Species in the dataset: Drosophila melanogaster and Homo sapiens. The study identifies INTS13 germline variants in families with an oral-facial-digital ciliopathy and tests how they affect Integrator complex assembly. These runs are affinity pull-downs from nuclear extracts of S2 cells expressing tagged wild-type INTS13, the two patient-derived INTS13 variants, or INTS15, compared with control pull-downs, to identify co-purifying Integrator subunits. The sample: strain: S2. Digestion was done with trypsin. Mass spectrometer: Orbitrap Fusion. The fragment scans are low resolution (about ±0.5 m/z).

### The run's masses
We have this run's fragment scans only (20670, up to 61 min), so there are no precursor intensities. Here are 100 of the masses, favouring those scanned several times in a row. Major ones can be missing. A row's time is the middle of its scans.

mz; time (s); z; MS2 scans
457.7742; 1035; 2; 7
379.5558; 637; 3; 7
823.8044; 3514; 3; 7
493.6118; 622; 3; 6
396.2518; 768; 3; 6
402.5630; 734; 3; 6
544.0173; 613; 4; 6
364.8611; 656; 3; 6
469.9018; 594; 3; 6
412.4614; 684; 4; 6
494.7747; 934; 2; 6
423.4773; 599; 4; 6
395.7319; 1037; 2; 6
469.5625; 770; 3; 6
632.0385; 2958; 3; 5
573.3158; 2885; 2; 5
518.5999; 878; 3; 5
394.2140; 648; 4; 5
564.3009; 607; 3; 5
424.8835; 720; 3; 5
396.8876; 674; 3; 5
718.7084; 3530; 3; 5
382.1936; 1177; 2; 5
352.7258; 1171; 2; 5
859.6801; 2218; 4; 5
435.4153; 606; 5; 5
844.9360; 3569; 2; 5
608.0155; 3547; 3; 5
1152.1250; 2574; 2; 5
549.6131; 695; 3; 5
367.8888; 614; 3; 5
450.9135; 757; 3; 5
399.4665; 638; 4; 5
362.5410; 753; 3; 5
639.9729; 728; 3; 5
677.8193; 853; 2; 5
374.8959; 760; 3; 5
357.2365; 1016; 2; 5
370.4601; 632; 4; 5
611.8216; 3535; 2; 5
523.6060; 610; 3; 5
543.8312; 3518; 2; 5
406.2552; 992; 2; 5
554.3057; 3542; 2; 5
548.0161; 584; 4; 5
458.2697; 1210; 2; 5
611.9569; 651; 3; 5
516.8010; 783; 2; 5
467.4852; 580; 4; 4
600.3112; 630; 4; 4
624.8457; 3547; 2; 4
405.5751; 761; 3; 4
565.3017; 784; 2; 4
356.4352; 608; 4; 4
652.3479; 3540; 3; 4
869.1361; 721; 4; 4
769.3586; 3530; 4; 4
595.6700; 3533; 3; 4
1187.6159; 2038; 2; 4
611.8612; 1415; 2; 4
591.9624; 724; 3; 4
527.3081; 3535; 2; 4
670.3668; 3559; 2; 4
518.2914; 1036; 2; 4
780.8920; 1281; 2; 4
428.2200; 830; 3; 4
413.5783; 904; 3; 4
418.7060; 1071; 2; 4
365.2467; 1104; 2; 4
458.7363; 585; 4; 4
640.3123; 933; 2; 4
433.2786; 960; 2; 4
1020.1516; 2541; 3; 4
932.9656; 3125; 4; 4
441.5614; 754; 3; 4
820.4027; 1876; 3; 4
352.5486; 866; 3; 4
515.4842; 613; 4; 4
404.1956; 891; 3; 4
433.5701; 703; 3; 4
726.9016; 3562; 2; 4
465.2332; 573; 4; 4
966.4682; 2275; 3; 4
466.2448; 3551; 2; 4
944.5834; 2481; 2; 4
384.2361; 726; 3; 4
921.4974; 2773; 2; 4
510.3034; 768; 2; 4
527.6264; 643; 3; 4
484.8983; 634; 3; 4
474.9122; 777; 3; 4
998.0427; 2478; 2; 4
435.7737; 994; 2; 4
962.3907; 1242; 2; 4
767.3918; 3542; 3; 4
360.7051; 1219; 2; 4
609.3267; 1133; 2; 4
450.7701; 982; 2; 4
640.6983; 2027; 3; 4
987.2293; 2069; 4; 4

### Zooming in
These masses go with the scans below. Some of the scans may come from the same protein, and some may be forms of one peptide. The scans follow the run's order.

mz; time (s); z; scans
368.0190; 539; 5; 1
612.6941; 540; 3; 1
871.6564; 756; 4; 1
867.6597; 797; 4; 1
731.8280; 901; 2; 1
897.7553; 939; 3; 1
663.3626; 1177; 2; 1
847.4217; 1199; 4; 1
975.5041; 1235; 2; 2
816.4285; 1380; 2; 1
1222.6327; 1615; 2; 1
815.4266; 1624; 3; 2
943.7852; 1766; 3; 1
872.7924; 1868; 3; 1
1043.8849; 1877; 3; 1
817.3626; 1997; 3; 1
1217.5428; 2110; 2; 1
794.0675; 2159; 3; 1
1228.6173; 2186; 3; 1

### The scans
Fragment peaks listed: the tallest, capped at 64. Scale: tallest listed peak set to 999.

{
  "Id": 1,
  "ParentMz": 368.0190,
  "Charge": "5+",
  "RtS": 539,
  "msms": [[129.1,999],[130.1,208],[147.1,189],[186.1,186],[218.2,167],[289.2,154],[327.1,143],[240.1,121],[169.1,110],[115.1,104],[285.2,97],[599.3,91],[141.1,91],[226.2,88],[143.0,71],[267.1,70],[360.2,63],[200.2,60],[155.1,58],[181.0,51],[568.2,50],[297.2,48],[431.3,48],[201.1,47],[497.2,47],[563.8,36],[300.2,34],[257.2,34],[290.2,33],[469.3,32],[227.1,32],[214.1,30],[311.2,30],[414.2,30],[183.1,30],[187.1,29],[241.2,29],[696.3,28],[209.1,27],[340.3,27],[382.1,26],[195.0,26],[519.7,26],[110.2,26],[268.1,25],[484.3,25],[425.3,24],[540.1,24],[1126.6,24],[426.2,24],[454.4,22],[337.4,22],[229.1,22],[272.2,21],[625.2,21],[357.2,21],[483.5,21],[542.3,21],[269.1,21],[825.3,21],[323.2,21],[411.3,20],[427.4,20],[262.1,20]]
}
Peak annotations: y1 +K at 147.1, y2 +A at 218.2, y3 +A at 289.2, y4 +A at 360.2, y5 +A at 431.3, b2 +GK at 186.1, b3 +V at 285.2, b5 +EK at 542.3, y1-H2O at 129.1, b2-NH3 at 169.1, a3 at 257.2, y7 or y13 2+ at 599.3
First choice: GKVEKPKAEAAKPAAAAAK - confident, 99%
From: Large ribosomal subunit protein eL22 (RpL22, P50887)

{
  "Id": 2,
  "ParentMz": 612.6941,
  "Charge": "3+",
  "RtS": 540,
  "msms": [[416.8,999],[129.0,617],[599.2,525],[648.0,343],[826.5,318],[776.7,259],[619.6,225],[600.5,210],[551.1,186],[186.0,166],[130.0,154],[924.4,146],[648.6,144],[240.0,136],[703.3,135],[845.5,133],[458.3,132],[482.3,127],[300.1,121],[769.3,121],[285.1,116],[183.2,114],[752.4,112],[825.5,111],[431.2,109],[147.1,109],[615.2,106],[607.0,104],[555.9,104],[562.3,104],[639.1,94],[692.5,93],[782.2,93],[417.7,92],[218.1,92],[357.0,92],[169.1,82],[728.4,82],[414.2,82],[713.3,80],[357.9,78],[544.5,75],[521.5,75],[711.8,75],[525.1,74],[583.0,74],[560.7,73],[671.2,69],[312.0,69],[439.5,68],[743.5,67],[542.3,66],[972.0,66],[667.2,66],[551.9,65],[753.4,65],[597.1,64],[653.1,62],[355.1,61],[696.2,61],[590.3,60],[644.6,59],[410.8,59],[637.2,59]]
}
The same neutral mass as scan 1, at another charge and at about the same time. Shared peaks include scan 1's b2, b3, b5, y1, y2 and y5.
Peak annotations: y1 +K at 147.1, y2 +A at 218.1, y5 +AAA at 431.2, y7 +PA at 599.2, y7 2+ at 300.1, y14 2+ at 648.0, y15 2+ +K at 711.8, y16 2+ +E at 776.7, y17 3+ +V at 551.1, b2 +GK at 186.0, b3 +V at 285.1, b4 +E at 414.2, b5 +K at 542.3, b12 2+ at 619.6, b18 2+ at 845.5, y1-H2O at 129.0, y13-H2O 2+ at 590.3, b2-NH3 at 169.1, b5-NH3 at 525.1, b6 or y14-H2O 2+ at 639.1, p-H2O 3+ at 607.0
First choice: GKVEKPKAEAAKPAAAAAK - confident, 99%
From: Large ribosomal subunit protein eL22 (RpL22, P50887)

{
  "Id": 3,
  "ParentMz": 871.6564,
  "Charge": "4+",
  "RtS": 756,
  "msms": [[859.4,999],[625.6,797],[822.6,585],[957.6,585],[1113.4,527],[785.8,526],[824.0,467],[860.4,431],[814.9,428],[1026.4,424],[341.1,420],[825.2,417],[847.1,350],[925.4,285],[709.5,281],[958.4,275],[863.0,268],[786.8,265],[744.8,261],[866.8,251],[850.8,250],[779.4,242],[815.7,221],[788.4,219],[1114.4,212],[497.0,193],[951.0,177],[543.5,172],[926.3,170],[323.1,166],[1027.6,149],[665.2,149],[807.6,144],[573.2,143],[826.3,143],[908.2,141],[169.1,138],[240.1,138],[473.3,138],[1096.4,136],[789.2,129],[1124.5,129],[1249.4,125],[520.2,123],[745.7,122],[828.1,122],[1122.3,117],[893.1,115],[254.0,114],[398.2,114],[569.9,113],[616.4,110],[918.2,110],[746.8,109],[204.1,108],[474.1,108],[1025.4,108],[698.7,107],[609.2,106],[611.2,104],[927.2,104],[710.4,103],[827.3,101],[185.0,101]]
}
Peak annotations: y6 at 609.2, y9 +TSQ at 925.4, y10 +T at 1026.4, y11 +S at 1113.4, y16 2+ at 785.8, b12 at 1249.4, b12 2+ at 625.6, b14 2+ +PA at 709.5, b15 2+ +A at 744.8, b16 2+ +S at 788.4, b17 2+ +A at 824.0, b18 2+ +A at 859.4, b19 2+ +P at 908.2, b20 2+ +V at 957.6, y11-NH3 at 1096.4, y9 13C at 926.3, y10 13C at 1027.6, y11 13C at 1114.4
First choice: HM[+15.9949]ASSHSAPAQQPAASAAPVPSSSVSTTSQNSSSSK - probable, 90%
From: LD23810p (CG9346, Q7K0X5)

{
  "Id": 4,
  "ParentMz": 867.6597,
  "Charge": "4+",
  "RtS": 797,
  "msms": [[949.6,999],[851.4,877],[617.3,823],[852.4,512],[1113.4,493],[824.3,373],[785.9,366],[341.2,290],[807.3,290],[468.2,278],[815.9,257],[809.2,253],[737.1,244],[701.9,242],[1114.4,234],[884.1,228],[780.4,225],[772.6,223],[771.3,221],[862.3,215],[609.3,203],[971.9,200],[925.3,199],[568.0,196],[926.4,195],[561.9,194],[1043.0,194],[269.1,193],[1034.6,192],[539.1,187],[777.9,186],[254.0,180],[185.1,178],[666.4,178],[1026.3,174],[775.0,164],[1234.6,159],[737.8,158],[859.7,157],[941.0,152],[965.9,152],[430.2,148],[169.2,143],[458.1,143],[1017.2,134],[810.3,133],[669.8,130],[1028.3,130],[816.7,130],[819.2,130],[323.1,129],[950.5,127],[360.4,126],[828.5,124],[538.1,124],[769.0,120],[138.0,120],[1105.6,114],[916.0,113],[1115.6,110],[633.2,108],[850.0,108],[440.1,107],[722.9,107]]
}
Against scan 3, this peptide measures about 15.99 Da lighter. The peaks in common include scan 3's y6, y9, y10 and y11. Moved by the same mass, divided by the ion's charge: scan 3's b12 2+ to 617.3, b16 2+ to 780.4, b17 2+ to 815.9, b18 2+ to 851.4, b20 2+ to 949.6.
Peak annotations: y6 at 609.3, y8 +SQ at 824.3, y9 +T at 925.3, y10 +T at 1026.3, y11 +S at 1113.4, y18 2+ at 884.1, b2 +HM at 269.1, b8 at 809.2, b12 2+ at 617.3, b16 2+ at 780.4, b17 2+ +A at 815.9, b18 2+ +A at 851.4, b18 3+ at 568.0, b20 2+ +PV at 949.6, b25 3+ or y16 2+ at 785.9, b8 13C at 810.3, y11 13C at 1114.4
First choice: HMASSHSAPAQQPAASAAPVPSSSVSTTSQNSSSSK - probable, 90%
From: LD23810p (CG9346, Q7K0X5)

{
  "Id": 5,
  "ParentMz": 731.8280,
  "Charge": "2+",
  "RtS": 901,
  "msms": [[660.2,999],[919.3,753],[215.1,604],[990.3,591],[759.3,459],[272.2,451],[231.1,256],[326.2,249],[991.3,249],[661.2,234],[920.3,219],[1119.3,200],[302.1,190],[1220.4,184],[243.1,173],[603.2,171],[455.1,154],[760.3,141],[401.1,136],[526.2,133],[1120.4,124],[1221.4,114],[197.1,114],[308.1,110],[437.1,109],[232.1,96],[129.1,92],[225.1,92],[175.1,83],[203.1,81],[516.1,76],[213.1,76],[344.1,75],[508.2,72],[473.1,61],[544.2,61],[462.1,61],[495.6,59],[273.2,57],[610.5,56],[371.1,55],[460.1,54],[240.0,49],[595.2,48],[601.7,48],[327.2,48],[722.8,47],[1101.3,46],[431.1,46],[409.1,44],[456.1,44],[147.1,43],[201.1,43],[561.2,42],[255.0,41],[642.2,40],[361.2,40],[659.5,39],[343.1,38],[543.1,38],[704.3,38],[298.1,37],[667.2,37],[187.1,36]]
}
Peak annotations: y1 +R at 175.1, y2 +P at 272.2, y3 +E at 401.1, y5 +SD at 603.2, y6 +G at 660.2, y7 +V at 759.3, y8 +C[+57.0215] at 919.3, y8 2+ at 460.1, y9 +A at 990.3, y9 2+ at 495.6, y10 +E at 1119.3, y11 +T at 1220.4, y12 2+ +I at 667.2, b2 +EI at 243.1, b3 +T at 344.1, b4 +E at 473.1, b5 +A at 544.2, b6 +C[+57.0215] at 704.3, y2-NH3 at 255.0, y6-H2O at 642.2, y7-H2O 2+ at 371.1, y10-H2O at 1101.3, b2-H2O at 225.1, b3-H2O at 326.2, b4-H2O at 455.1, b5-H2O at 526.2, a2 at 215.1, p-H2O 2+ at 722.8, y6 13C at 661.2, y7 13C at 760.3, y8 13C at 920.3, y9 13C at 991.3, y10 13C at 1120.4, y11 13C at 1221.4
First choice: EITEAC[+57.0215]VGSDEPR - confident, 99%
From: Transcription initiation factor TFIID subunit 6 (Taf6, P49847)

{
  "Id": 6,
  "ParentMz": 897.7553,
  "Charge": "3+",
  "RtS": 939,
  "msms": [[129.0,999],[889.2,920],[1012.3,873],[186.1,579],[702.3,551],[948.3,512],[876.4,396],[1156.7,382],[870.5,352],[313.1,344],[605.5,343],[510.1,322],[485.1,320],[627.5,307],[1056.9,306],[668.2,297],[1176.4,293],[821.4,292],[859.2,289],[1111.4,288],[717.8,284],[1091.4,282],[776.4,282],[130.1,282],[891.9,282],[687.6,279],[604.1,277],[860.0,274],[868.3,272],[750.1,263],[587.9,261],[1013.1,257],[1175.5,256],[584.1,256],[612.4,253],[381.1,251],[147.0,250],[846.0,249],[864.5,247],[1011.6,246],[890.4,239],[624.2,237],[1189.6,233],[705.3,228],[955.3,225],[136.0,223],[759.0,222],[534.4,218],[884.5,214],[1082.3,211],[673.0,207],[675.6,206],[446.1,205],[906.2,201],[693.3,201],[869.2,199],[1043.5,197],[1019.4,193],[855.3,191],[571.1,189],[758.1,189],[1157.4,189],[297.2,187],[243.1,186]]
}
Peak annotations: y1 +K at 147.0, y3 +SM[+15.9949] at 381.1, y4 +E at 510.1, y6 +SA at 668.2, y8 +SI at 868.3, y9 +S at 955.3, y10 +G at 1012.3, y11 +Y at 1175.5, b6 at 627.5, b14 2+ at 702.3, b15 2+ +L at 759.0, b22 2+ at 1091.4, y1-H2O at 129.0, y11-H2O at 1157.4, b14-H2O 2+ at 693.3, b11 or b22-H2O 2+ at 1082.3, p-H2O 3+ at 891.9, immonium Y at 136.0
First choice: [+42.0106]-SGKPSKPSSPSSSM[+15.9949]LYGSSISAESM[+15.9949]K - probable, 90%
From: Transcription initiation factor TFIID subunit 6 (Taf6, P49847)

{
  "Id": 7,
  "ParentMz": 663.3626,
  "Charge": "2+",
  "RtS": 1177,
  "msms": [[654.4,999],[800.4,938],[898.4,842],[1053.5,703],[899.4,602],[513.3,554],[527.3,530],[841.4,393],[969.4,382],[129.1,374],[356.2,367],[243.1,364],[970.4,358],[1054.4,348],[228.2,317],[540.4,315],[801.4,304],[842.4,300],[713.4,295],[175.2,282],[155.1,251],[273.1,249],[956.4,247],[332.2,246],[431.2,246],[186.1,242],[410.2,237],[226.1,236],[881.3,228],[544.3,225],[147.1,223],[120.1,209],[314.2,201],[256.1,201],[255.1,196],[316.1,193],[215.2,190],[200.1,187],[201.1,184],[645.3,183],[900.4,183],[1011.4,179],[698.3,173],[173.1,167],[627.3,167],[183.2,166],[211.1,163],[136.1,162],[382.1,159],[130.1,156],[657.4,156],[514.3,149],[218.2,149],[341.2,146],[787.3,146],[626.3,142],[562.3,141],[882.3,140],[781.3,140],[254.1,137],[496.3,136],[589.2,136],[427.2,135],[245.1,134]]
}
Peak annotations: y1 +R at 175.2, y4 +PQI at 513.3, y5 +L at 626.3, y6 +S at 713.4, y7 +S at 800.4, y8 +V at 899.4, y9 +G at 956.4, y10 +P at 1053.5, y10 2+ at 527.3, b2 +QG at 186.1, b3 +S at 273.1, b5 +PG at 427.2, b3-H2O at 255.1, b3-NH3 at 256.1, b5-NH3 at 410.2, a3 at 245.1, p-H2O 2+ at 654.4, y4 13C at 514.3, y7 13C at 801.4, y8 13C at 900.4, y10 13C at 1054.4
First choice: QGSPGVSSLPQIR - confident, 99%
From: Transcription initiation factor TFIID subunit 6 (Taf6, P49847)

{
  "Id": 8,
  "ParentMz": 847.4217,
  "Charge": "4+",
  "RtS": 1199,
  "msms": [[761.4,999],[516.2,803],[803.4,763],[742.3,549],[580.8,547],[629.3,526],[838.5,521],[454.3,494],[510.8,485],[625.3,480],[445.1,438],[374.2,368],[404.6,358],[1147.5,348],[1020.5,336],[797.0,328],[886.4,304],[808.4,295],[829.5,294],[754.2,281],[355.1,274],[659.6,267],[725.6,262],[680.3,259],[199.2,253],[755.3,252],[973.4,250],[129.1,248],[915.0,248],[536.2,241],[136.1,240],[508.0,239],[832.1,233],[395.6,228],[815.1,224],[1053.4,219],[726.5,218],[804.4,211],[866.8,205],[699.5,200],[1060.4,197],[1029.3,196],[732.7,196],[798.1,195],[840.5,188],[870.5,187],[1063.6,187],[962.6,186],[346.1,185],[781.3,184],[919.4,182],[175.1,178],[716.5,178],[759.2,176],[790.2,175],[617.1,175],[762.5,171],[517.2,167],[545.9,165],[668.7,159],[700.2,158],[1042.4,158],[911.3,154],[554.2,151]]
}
Peak annotations: y1 +R at 175.1, y3 +AQ at 374.2, y4 +A at 445.1, y5 +A at 516.2, y6 +L at 629.3, y7 +L at 742.3, y8 +S at 829.5, y9 +G at 886.4, y10 +S at 973.4, y11 +S at 1060.4, y12 +S at 1147.5, b7 2+ at 355.1, b8 +V at 808.4, b8 2+ at 404.6, b9 2+ +V at 454.3, b10 +L at 1020.5, b10 2+ at 510.8, b11 2+ +S at 554.2, b13 2+ +AA at 625.3, b14 2+ +S at 668.7, b16 2+ +NA at 761.4, b17 2+ +A at 797.0, b18 2+ +S at 840.5, b20 2+ +AS at 919.4, b19-H2O 2+ at 866.8, a1 at 129.1, y5 13C at 517.2
First choice: RGSSPHSVVLSAASNAASASNSNSSSSGSLLAAAQR - confident, 99%
From: Transcription initiation factor TFIID subunit 6 (Taf6, P49847)

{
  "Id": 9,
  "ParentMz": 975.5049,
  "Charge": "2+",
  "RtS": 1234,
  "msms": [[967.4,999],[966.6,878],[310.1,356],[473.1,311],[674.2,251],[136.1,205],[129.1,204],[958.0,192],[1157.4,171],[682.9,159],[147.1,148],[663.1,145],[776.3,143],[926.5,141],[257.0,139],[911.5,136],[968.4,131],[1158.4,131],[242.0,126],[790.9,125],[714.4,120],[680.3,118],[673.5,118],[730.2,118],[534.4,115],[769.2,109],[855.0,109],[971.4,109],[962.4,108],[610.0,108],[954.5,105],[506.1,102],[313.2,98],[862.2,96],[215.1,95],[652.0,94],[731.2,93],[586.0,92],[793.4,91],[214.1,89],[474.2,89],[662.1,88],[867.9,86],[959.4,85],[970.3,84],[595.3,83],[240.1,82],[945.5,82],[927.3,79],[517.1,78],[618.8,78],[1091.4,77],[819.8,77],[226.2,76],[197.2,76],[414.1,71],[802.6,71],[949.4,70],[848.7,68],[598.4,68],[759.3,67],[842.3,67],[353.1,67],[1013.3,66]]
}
Peak annotations: y1 +K at 147.1, y2 +Y at 310.1, y3 +Y at 473.1, y5 +QL at 714.4, y6 +Q at 842.3, y7 +E at 971.4, y9 +SV at 1157.4, y13 2+ at 819.8, y14 2+ +A at 855.0, y15 2+ +L at 911.5, b2 +QL at 242.0, b3 +A at 313.2, b4 +T at 414.1, b6 +HE at 680.3, b7 +L at 793.4, b11 2+ at 618.8, b12 2+ +Q at 682.9, y1-H2O at 129.1, y7-NH3 at 954.5, b7-NH3 at 776.3, b9-NH3 at 962.4, b10-NH3 at 1091.4, a2 at 214.1, p-H2O 2+ at 966.6, p-NH3 2+ at 967.4, immonium Y at 136.1, y3 13C at 474.2, y9 13C at 1158.4
First choice: QLATHELSVEQQLYYK - confident, 99%
From: Transcription initiation factor TFIID subunit 6 (Taf6, P49847)

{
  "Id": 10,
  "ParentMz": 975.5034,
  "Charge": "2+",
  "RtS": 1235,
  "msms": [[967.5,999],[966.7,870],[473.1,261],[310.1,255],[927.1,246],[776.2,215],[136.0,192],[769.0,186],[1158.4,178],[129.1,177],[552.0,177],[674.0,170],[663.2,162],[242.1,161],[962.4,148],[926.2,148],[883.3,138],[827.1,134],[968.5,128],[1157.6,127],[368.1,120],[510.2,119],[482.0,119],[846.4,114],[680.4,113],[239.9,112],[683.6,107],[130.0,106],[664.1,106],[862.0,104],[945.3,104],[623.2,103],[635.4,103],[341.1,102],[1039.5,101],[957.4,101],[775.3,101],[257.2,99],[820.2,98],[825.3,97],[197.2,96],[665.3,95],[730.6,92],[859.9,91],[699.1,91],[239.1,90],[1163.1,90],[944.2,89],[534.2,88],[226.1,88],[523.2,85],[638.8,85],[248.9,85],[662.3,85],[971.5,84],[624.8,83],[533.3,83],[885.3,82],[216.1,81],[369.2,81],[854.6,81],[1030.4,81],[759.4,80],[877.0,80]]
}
The same precursor as scan 9 and at about the same time. Shared peaks include scan 9's b2, b6, y2, y3, y7 and y9.
Peak annotations: y2 +YK at 310.1, y3 +Y at 473.1, y7 at 971.5, y9 +SV at 1157.6, y12 2+ +HEL at 769.0, b2 +QL at 242.1, b6 at 680.4, y1-H2O at 129.1, y6-NH3 at 825.3, b5-H2O at 533.3, b5-NH3 at 534.2, b6-H2O at 662.3, b6-NH3 at 663.2, b7-H2O at 775.3, b7-NH3 at 776.2, b9-NH3 at 962.4, a5 at 523.2, p-H2O 2+ at 966.7, immonium Y at 136.0
First choice: QLATHELSVEQQLYYK - probable, 90%
From: Transcription initiation factor TFIID subunit 6 (Taf6, P49847)

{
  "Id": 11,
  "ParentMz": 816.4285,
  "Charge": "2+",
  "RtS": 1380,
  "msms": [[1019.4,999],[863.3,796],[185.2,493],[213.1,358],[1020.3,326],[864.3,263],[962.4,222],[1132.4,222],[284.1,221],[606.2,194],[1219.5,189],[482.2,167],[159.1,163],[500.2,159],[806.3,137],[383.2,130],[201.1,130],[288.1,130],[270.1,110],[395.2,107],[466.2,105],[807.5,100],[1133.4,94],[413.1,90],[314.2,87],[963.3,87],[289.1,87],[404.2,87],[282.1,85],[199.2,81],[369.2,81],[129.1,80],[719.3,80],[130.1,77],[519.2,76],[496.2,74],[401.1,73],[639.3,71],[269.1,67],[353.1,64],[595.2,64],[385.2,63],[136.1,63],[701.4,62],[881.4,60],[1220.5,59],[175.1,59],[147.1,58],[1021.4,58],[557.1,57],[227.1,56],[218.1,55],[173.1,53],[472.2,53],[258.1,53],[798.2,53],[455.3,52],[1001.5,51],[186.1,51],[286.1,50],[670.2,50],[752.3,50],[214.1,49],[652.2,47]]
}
Peak annotations: y1 +K at 147.1, y2 +A at 218.1, y3 +A at 289.1, y4 +D at 404.2, y5 +D at 519.2, y6 +S at 606.2, y7 +L at 719.3, y8 +S at 806.3, y9 +G at 863.3, y10 +V at 962.4, y11 +G at 1019.4, y12 +I at 1132.4, y13 +S at 1219.5, b2 +VI at 213.1, b3 +A at 284.1, b4 +E at 413.1, b5 +S at 500.2, b7 +IG at 670.2, y1-H2O at 129.1, y2-NH3 at 201.1, y11-H2O at 1001.5, b4-H2O at 395.2, b5-H2O at 482.2, b6-H2O at 595.2, b7-H2O at 652.2, b8-NH3 at 752.3, a2 at 185.2, a4 at 385.2, a5 at 472.2, y9 13C at 864.3, y10 13C at 963.3, y11 13C at 1020.3, y12 13C at 1133.4, y13 13C at 1220.5
First choice: VIAESIGVGSLSDDAAK - confident, 99%
From: Transcription initiation factor TFIID subunit 6 (Taf6, P49847)

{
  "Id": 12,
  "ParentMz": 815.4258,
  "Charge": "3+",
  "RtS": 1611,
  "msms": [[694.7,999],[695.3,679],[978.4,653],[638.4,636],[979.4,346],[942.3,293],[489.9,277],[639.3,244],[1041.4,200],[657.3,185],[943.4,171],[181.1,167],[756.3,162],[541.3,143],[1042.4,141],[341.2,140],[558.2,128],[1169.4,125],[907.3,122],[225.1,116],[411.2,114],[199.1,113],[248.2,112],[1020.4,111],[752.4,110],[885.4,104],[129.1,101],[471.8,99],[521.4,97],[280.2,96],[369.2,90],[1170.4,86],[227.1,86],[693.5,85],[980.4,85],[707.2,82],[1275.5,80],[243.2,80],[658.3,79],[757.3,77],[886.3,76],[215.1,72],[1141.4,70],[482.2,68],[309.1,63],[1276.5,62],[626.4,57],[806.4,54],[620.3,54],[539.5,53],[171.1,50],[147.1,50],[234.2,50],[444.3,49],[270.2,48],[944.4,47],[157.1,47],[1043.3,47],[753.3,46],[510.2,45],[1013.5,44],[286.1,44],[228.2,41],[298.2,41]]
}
Peak annotations: y1 +K at 147.1, y2 +S at 234.2, y4 +PL at 444.3, y5 +P at 541.3, y6 +P at 638.4, y7 +N at 752.4, y9 +PE at 978.4, y9 2+ at 489.9, y10 2+ +V at 539.5, y12 +PT at 1275.5, b2 +SH at 225.1, b3 +W at 411.2, b4 +F at 558.2, b5 +V at 657.3, b6 +V at 756.3, b7 +E at 885.4, b8 +G at 942.3, b8 2+ at 471.8, b9 +V at 1041.4, b9 2+ at 521.4, b10 +Q at 1169.4, y1-H2O at 129.1, y6-H2O at 620.3, y13-H2O 2+ at 693.5, a9 at 1013.5, y6 13C at 639.3, b5 13C at 658.3, y7 13C at 753.3, b6 13C at 757.3, b8 13C at 943.4, y9 13C at 979.4, b9 13C at 1042.4, b10 13C at 1170.4, y12 13C at 1276.5
First choice: SHWFVVEGVQPTVPENPPPLSK - confident, 99%
From: Transcription initiation factor TFIID subunit 6 (Taf6, P49847)

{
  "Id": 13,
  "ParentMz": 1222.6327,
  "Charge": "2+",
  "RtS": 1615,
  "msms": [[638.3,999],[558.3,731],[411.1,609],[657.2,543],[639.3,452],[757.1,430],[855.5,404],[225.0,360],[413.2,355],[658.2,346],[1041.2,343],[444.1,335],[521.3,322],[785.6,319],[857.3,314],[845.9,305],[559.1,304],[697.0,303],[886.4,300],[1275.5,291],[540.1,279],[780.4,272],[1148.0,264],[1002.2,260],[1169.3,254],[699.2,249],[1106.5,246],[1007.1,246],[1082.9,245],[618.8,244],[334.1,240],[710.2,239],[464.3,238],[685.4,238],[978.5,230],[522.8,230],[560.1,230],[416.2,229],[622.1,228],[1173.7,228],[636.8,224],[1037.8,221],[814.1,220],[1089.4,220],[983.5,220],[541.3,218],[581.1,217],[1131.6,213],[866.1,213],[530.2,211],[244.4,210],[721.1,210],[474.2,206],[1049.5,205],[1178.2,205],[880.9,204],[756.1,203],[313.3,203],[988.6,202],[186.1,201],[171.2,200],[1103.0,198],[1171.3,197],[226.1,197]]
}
Same neutral mass as scan 12, at another charge and at about the same time. Recurring here: scan 12's b5, b6, b9, b10, y4, y6, y9 and y12.
Peak annotations: y4 at 444.1, y6 +PP at 638.3, y9 +PEN at 978.5, y12 +PTV at 1275.5, y15 2+ +GVQ at 780.4, b2 +SH at 225.0, b3 +W at 411.1, b4 +F at 558.3, b5 +V at 657.2, b6 +V at 756.1, b9 +EGV at 1041.2, b10 +Q at 1169.3, b19 2+ at 1049.5, b4-H2O at 540.1, a4 at 530.2, a7 at 857.3, b4 13C at 559.1, y6 13C at 639.3
First choice: SHWFVVEGVQPTVPENPPPLSK - confident, 99%
From: Transcription initiation factor TFIID subunit 6 (Taf6, P49847)

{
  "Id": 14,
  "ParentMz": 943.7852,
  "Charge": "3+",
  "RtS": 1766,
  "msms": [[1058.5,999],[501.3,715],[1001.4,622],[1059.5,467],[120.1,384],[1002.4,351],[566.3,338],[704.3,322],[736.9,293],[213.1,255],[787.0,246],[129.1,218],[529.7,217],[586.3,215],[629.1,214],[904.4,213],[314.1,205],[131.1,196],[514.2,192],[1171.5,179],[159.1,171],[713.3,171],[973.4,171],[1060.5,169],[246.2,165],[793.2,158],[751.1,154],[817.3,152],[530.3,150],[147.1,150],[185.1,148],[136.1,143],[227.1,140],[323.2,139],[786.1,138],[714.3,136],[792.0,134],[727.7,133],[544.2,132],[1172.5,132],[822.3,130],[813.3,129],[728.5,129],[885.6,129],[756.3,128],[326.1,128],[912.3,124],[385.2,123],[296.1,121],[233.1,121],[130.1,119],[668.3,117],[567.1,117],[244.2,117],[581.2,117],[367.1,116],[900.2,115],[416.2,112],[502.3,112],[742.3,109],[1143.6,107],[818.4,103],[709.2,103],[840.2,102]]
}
Peak annotations: y1 +K at 147.1, y2 +V at 246.2, y4 +AV at 416.2, y5 +Q at 544.2, y6 +C[+57.0215] at 704.3, y7 +L at 817.3, y8 +S at 904.4, y9 +P at 1001.4, y9 2+ at 501.3, y10 +G at 1058.5, y10 2+ at 529.7, y11 +L at 1171.5, y11 2+ at 586.3, b2 +SA at 159.1, b13 2+ at 727.7, b14 2+ +G at 756.3, b21 2+ at 1143.6, a2 at 131.1, immonium F at 120.1, immonium Y at 136.1, y7 13C at 818.4, y9 13C at 1002.4, y10 13C at 1059.5, y11 13C at 1172.5
First choice: SAPDTAEDYKNDFGFLGPSLC[+57.0215]QAVVK - confident, 99%
From: Transcription initiation factor TFIID subunit 6 (Taf6, P49847)

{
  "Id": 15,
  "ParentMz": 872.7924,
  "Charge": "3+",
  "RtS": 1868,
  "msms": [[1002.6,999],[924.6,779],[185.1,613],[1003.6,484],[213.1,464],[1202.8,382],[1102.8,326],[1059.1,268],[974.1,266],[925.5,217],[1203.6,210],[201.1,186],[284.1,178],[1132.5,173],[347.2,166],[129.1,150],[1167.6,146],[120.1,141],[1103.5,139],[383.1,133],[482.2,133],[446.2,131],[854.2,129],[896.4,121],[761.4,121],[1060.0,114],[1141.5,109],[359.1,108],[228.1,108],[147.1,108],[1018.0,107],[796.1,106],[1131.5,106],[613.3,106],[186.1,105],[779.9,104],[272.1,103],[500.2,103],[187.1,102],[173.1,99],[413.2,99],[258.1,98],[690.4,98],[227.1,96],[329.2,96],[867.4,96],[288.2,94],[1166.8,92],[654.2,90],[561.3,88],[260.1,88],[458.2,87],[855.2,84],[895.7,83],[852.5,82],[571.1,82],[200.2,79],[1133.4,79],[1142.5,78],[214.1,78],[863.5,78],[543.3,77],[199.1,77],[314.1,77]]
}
Relative to scan 11, this peptide measures about 984.51 Da heavier. The peaks in common include that scan's b2, b3, b4, b5 and y1.
Peak annotations: y1 +K at 147.1, y2 +I at 260.1, y3 +S at 347.2, y4 +V at 446.2, y5 +D at 561.3, y6 +E at 690.4, y7 +A at 761.4, y10 +KEL at 1131.5, y15 2+ at 796.1, y16 2+ +L at 852.5, y18 2+ +GS at 924.6, y19 2+ +V at 974.1, y20 2+ +G at 1002.6, y21 2+ +I at 1059.1, y22 2+ +S at 1102.8, b2 +VI at 213.1, b3 +A at 284.1, b4 +E at 413.2, b5 +S at 500.2, b6 +I at 613.3, y1-H2O at 129.1, y3-H2O at 329.2, y5-H2O at 543.3, b5-H2O at 482.2, a2 at 185.1, y17 2+ or b10-NH3 at 896.4, y24 2+ or y11 at 1202.8
First choice: VIAESIGVGSLSDDAAKELAEDVSIK - confident, 99%
From: Transcription initiation factor TFIID subunit 6 (Taf6, P49847)

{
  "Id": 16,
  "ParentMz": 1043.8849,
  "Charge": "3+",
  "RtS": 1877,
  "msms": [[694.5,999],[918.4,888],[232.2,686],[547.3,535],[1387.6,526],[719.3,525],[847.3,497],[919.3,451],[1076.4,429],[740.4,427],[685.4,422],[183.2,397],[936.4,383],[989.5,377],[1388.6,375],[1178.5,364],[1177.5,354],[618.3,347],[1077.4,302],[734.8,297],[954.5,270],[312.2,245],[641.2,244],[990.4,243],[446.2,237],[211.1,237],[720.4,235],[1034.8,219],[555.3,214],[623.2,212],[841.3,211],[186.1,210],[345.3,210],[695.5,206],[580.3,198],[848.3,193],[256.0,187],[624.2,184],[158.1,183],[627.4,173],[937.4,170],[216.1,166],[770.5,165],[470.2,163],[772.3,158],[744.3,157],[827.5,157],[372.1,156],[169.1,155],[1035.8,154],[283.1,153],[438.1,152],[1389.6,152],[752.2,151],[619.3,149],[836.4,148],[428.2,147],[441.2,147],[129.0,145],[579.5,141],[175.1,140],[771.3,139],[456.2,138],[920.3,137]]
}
Peak annotations: y1 +R at 175.1, y2 +G at 232.2, y3 +I at 345.3, y4 +T at 446.2, y5 +T at 547.3, y6 +A at 618.3, y7 +T at 719.3, y8 +Q at 847.3, y9 +A at 918.4, y10 +A at 989.5, y11 +S at 1076.4, y12 +T at 1177.5, y14 +PI at 1387.6, y14 2+ at 694.5, b2 +NA at 186.1, b3 +P at 283.1, b5 +AS at 441.2, b7 +SI at 641.2, b8 +V at 740.4, b9 +T at 841.3, b10 +L at 954.5, b17 2+ at 836.4, y4-H2O at 428.2, b7-H2O at 623.2, b10-H2O at 936.4, b17-H2O 2+ at 827.5, a2 or y1-NH3 at 158.1, y6 13C at 619.3, y7 13C at 720.4, y8 13C at 848.3, y9 13C at 919.3, y10 13C at 990.4, y11 13C at 1077.4, y14 13C at 1388.6
First choice: NAPASSIVTLSSNTINTAPITSAAQTATTIGR - confident, 99%
From: Transcription initiation factor TFIID subunit 6 (Taf6, P49847)

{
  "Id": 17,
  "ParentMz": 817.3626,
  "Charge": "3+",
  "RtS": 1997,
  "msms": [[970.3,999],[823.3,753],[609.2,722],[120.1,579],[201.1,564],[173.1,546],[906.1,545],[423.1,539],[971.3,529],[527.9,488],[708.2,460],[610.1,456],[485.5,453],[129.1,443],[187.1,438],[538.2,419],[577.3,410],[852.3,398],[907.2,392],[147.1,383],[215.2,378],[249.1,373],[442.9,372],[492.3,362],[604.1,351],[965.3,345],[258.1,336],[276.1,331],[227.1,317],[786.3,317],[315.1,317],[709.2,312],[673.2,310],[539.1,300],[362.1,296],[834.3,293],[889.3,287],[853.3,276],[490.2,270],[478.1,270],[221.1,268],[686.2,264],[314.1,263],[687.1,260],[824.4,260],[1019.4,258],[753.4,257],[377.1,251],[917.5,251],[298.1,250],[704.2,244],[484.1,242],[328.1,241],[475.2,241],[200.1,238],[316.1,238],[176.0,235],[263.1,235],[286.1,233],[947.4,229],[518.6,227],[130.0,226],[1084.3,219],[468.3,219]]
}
Peak annotations: y1 +K at 147.1, y2 +E at 276.1, y3 +F at 423.1, y4 +D at 538.2, y5 +A at 609.2, y6 +V at 708.2, y7 +D at 823.3, y8 +M[+15.9949] at 970.3, b2 +FT at 249.1, b3 +I at 362.1, b7 at 852.3, b8 +I at 965.3, b9 2+ +A at 518.6, y1-H2O at 129.1, b7-H2O at 834.3, b8-H2O at 947.4, b9-NH3 at 1019.4, a2 at 221.1, immonium F at 120.1, y7 13C at 824.4, b7 13C at 853.3, y8 13C at 971.3
First choice: FTIDC[+57.0215]TNIAEDSIM[+15.9949]DVADFEK - confident, 99%
From: Large ribosomal subunit protein eL22 (RpL22, P50887)

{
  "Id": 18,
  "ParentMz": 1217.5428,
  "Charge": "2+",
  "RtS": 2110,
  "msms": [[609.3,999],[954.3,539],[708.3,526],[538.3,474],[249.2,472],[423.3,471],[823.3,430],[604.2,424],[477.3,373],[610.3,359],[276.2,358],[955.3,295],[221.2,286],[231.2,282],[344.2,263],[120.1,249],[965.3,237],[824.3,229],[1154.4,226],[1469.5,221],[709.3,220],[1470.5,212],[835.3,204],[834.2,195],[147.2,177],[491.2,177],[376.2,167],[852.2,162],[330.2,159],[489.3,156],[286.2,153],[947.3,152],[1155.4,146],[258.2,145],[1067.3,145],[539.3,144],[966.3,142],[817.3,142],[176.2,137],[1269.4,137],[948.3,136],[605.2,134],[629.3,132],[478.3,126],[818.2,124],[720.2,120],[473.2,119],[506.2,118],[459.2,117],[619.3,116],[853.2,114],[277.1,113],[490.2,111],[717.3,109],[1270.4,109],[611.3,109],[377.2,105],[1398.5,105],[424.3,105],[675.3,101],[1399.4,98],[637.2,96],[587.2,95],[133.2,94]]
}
Relative to scan 17, this peptide measures about 15.99 Da lighter. Shared peaks include scan 17's b8, y1, y2, y3, y4, y5, y6 and y7. Moved by the same mass: scan 17's y8 to 954.3.
Peak annotations: y1 +K at 147.2, y2 +E at 276.2, y3 +F at 423.3, y4 +D at 538.3, y5 +A at 609.3, y6 +V at 708.3, y7 +D at 823.3, y8 +M at 954.3, y9 +I at 1067.3, y10 +S at 1154.4, y11 +D at 1269.4, y12 +E at 1398.5, y13 +A at 1469.5, b2 +FT at 249.2, b4 +ID at 477.3, b5 +C[+57.0215] at 637.2, b7 +TN at 852.2, b8 +I at 965.3, b2-H2O at 231.2, b3-H2O at 344.2, b4-H2O at 459.2, b5-H2O at 619.3, b6-H2O at 720.2, b7-H2O at 834.2, b7-NH3 at 835.3, b8-H2O at 947.3, a2 at 221.2, y3 13C at 424.3, b4 13C at 478.3, y4 13C at 539.3, y5 13C at 610.3, y6 13C at 709.3, b7 13C at 853.2, y8 13C at 955.3, b8 13C at 966.3, y10 13C at 1155.4, y11 13C at 1270.4, y12 13C at 1399.4, y13 13C at 1470.5
First choice: FTIDC[+57.0215]TNIAEDSIMDVADFEK - confident, 99%
From: Large ribosomal subunit protein eL22 (RpL22, P50887)

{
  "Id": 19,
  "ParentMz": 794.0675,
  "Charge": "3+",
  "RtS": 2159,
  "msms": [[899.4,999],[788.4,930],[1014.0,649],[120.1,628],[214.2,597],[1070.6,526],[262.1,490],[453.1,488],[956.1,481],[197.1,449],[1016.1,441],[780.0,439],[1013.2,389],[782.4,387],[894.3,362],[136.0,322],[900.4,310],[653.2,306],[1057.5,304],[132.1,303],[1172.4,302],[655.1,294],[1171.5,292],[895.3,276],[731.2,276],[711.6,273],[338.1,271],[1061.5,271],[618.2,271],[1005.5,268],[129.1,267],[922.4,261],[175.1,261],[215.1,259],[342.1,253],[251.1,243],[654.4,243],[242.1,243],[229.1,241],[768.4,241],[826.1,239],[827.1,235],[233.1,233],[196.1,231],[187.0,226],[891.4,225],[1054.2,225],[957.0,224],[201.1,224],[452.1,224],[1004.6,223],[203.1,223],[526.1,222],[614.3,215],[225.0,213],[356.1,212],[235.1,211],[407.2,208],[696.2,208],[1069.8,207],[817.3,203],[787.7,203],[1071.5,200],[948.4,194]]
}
Peak annotations: y1 +R at 175.1, y2 +S at 262.1, y3 2+ +E at 196.1, y5 +NI at 618.2, y6 +L at 731.2, y7 +Y at 894.3, y8 +Y at 1057.5, y9 +N at 1171.5, y10 2+ +H at 655.1, y11 2+ +L at 711.6, y12 2+ +N at 768.4, y13 2+ +D at 826.1, y14 2+ +F at 899.4, y15 2+ +I at 956.1, y16 2+ +D at 1013.2, b2 +QL at 242.1, b2-NH3 at 225.0, b3-NH3 at 338.1, b4-H2O at 452.1, b4-NH3 at 453.1, b11-H2O 2+ at 653.2, a2 at 214.2, immonium F at 120.1, immonium Y at 136.0
First choice: QLLDIFDNLHNYYLNIESR - confident, 99%
From: LD23810p (CG9346, Q7K0X5)

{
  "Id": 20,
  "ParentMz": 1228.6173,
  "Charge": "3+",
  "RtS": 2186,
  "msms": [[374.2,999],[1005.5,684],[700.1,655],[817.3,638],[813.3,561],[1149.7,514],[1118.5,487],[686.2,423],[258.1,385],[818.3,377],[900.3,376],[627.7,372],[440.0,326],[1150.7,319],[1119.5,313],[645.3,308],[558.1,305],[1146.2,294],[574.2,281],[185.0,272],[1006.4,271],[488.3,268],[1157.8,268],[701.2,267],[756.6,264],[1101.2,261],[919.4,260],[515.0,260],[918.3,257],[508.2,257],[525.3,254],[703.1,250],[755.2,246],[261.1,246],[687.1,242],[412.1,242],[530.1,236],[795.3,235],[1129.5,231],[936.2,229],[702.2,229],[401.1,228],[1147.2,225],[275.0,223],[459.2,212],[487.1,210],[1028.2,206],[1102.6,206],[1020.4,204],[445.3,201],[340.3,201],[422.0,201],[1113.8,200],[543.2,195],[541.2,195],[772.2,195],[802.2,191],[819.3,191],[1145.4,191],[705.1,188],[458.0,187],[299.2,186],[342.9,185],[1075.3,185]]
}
Peak annotations: y2 +QK at 275.0, y3 +V at 374.2, y5 +LA at 558.1, y6 +S at 645.3, y8 +DG at 817.3, y9 +T at 918.3, y10 +S at 1005.5, y11 +L at 1118.5, b5 at 458.0, b7 +LE at 700.1, b8 +I at 813.3, b9 +S at 900.3, b22 2+ at 1145.4, b8-H2O at 795.3, a6 at 543.2, b7 13C at 701.2, y8 13C at 818.3, y10 13C at 1006.4, y11 13C at 1119.5
First choice: AAESVLEISPNINYTVSGESMPYLLSTDGSLAVQK - probable, 90%
From: Combgap, isoform L (cg, A8DYD1)

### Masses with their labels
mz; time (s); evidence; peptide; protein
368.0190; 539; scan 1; GKVEKPKAEAAKPAAAAAK; RpL22
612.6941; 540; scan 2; GKVEKPKAEAAKPAAAAAK; RpL22
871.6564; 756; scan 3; HM[+15.9949]ASSHSAPAQQPAASAAPVPSSSVSTTSQNSSSSK; LD23810p (Q7K0X5)
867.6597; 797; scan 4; HMASSHSAPAQQPAASAAPVPSSSVSTTSQNSSSSK; LD23810p (Q7K0X5)
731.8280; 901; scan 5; EITEAC[+57.0215]VGSDEPR; Taf6
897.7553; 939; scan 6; [+42.0106]-SGKPSKPSSPSSSM[+15.9949]LYGSSISAESM[+15.9949]K; Taf6
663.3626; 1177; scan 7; QGSPGVSSLPQIR; Taf6
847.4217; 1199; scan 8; RGSSPHSVVLSAASNAASASNSNSSSSGSLLAAAQR; Taf6
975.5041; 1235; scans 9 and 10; QLATHELSVEQQLYYK; Taf6
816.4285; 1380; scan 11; VIAESIGVGSLSDDAAK; Taf6
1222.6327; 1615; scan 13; SHWFVVEGVQPTVPENPPPLSK; Taf6
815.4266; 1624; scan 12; SHWFVVEGVQPTVPENPPPLSK; Taf6
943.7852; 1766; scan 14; SAPDTAEDYKNDFGFLGPSLC[+57.0215]QAVVK; Taf6
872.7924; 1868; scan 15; VIAESIGVGSLSDDAAKELAEDVSIK; Taf6
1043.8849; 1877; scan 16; NAPASSIVTLSSNTINTAPITSAAQTATTIGR; Taf6
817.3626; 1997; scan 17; FTIDC[+57.0215]TNIAEDSIM[+15.9949]DVADFEK; RpL22
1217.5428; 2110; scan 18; FTIDC[+57.0215]TNIAEDSIMDVADFEK; RpL22
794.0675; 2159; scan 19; QLLDIFDNLHNYYLNIESR; LD23810p (Q7K0X5)
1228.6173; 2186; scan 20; AAESVLEISPNINYTVSGESMPYLLSTDGSLAVQK; Combgap, isoform L (A8DYD1)

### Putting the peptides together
- Scans 1, 2, 17 and 18: 2 peptides of Large ribosomal subunit protein eL22 (RpL22, P50887). These scans cover residues 33-51 and 193-213 of its 299 residues.
- Scans 3, 4 and 19: 2 peptides of LD23810p (CG9346, Q7K0X5). These scans cover residues 168-203 and 566-584 of its 958 residues.
- Scans 5, 6, 7, 8, 9, 10, 11, 12, 13, 14, 15 and 16: 10 peptides of Transcription initiation factor TFIID subunit 6 (Taf6, P49847). These scans cover residues 2-53, 140-161, 205-233, 435-460, 463-494, 503-515 and 544-579 of its 606 residues.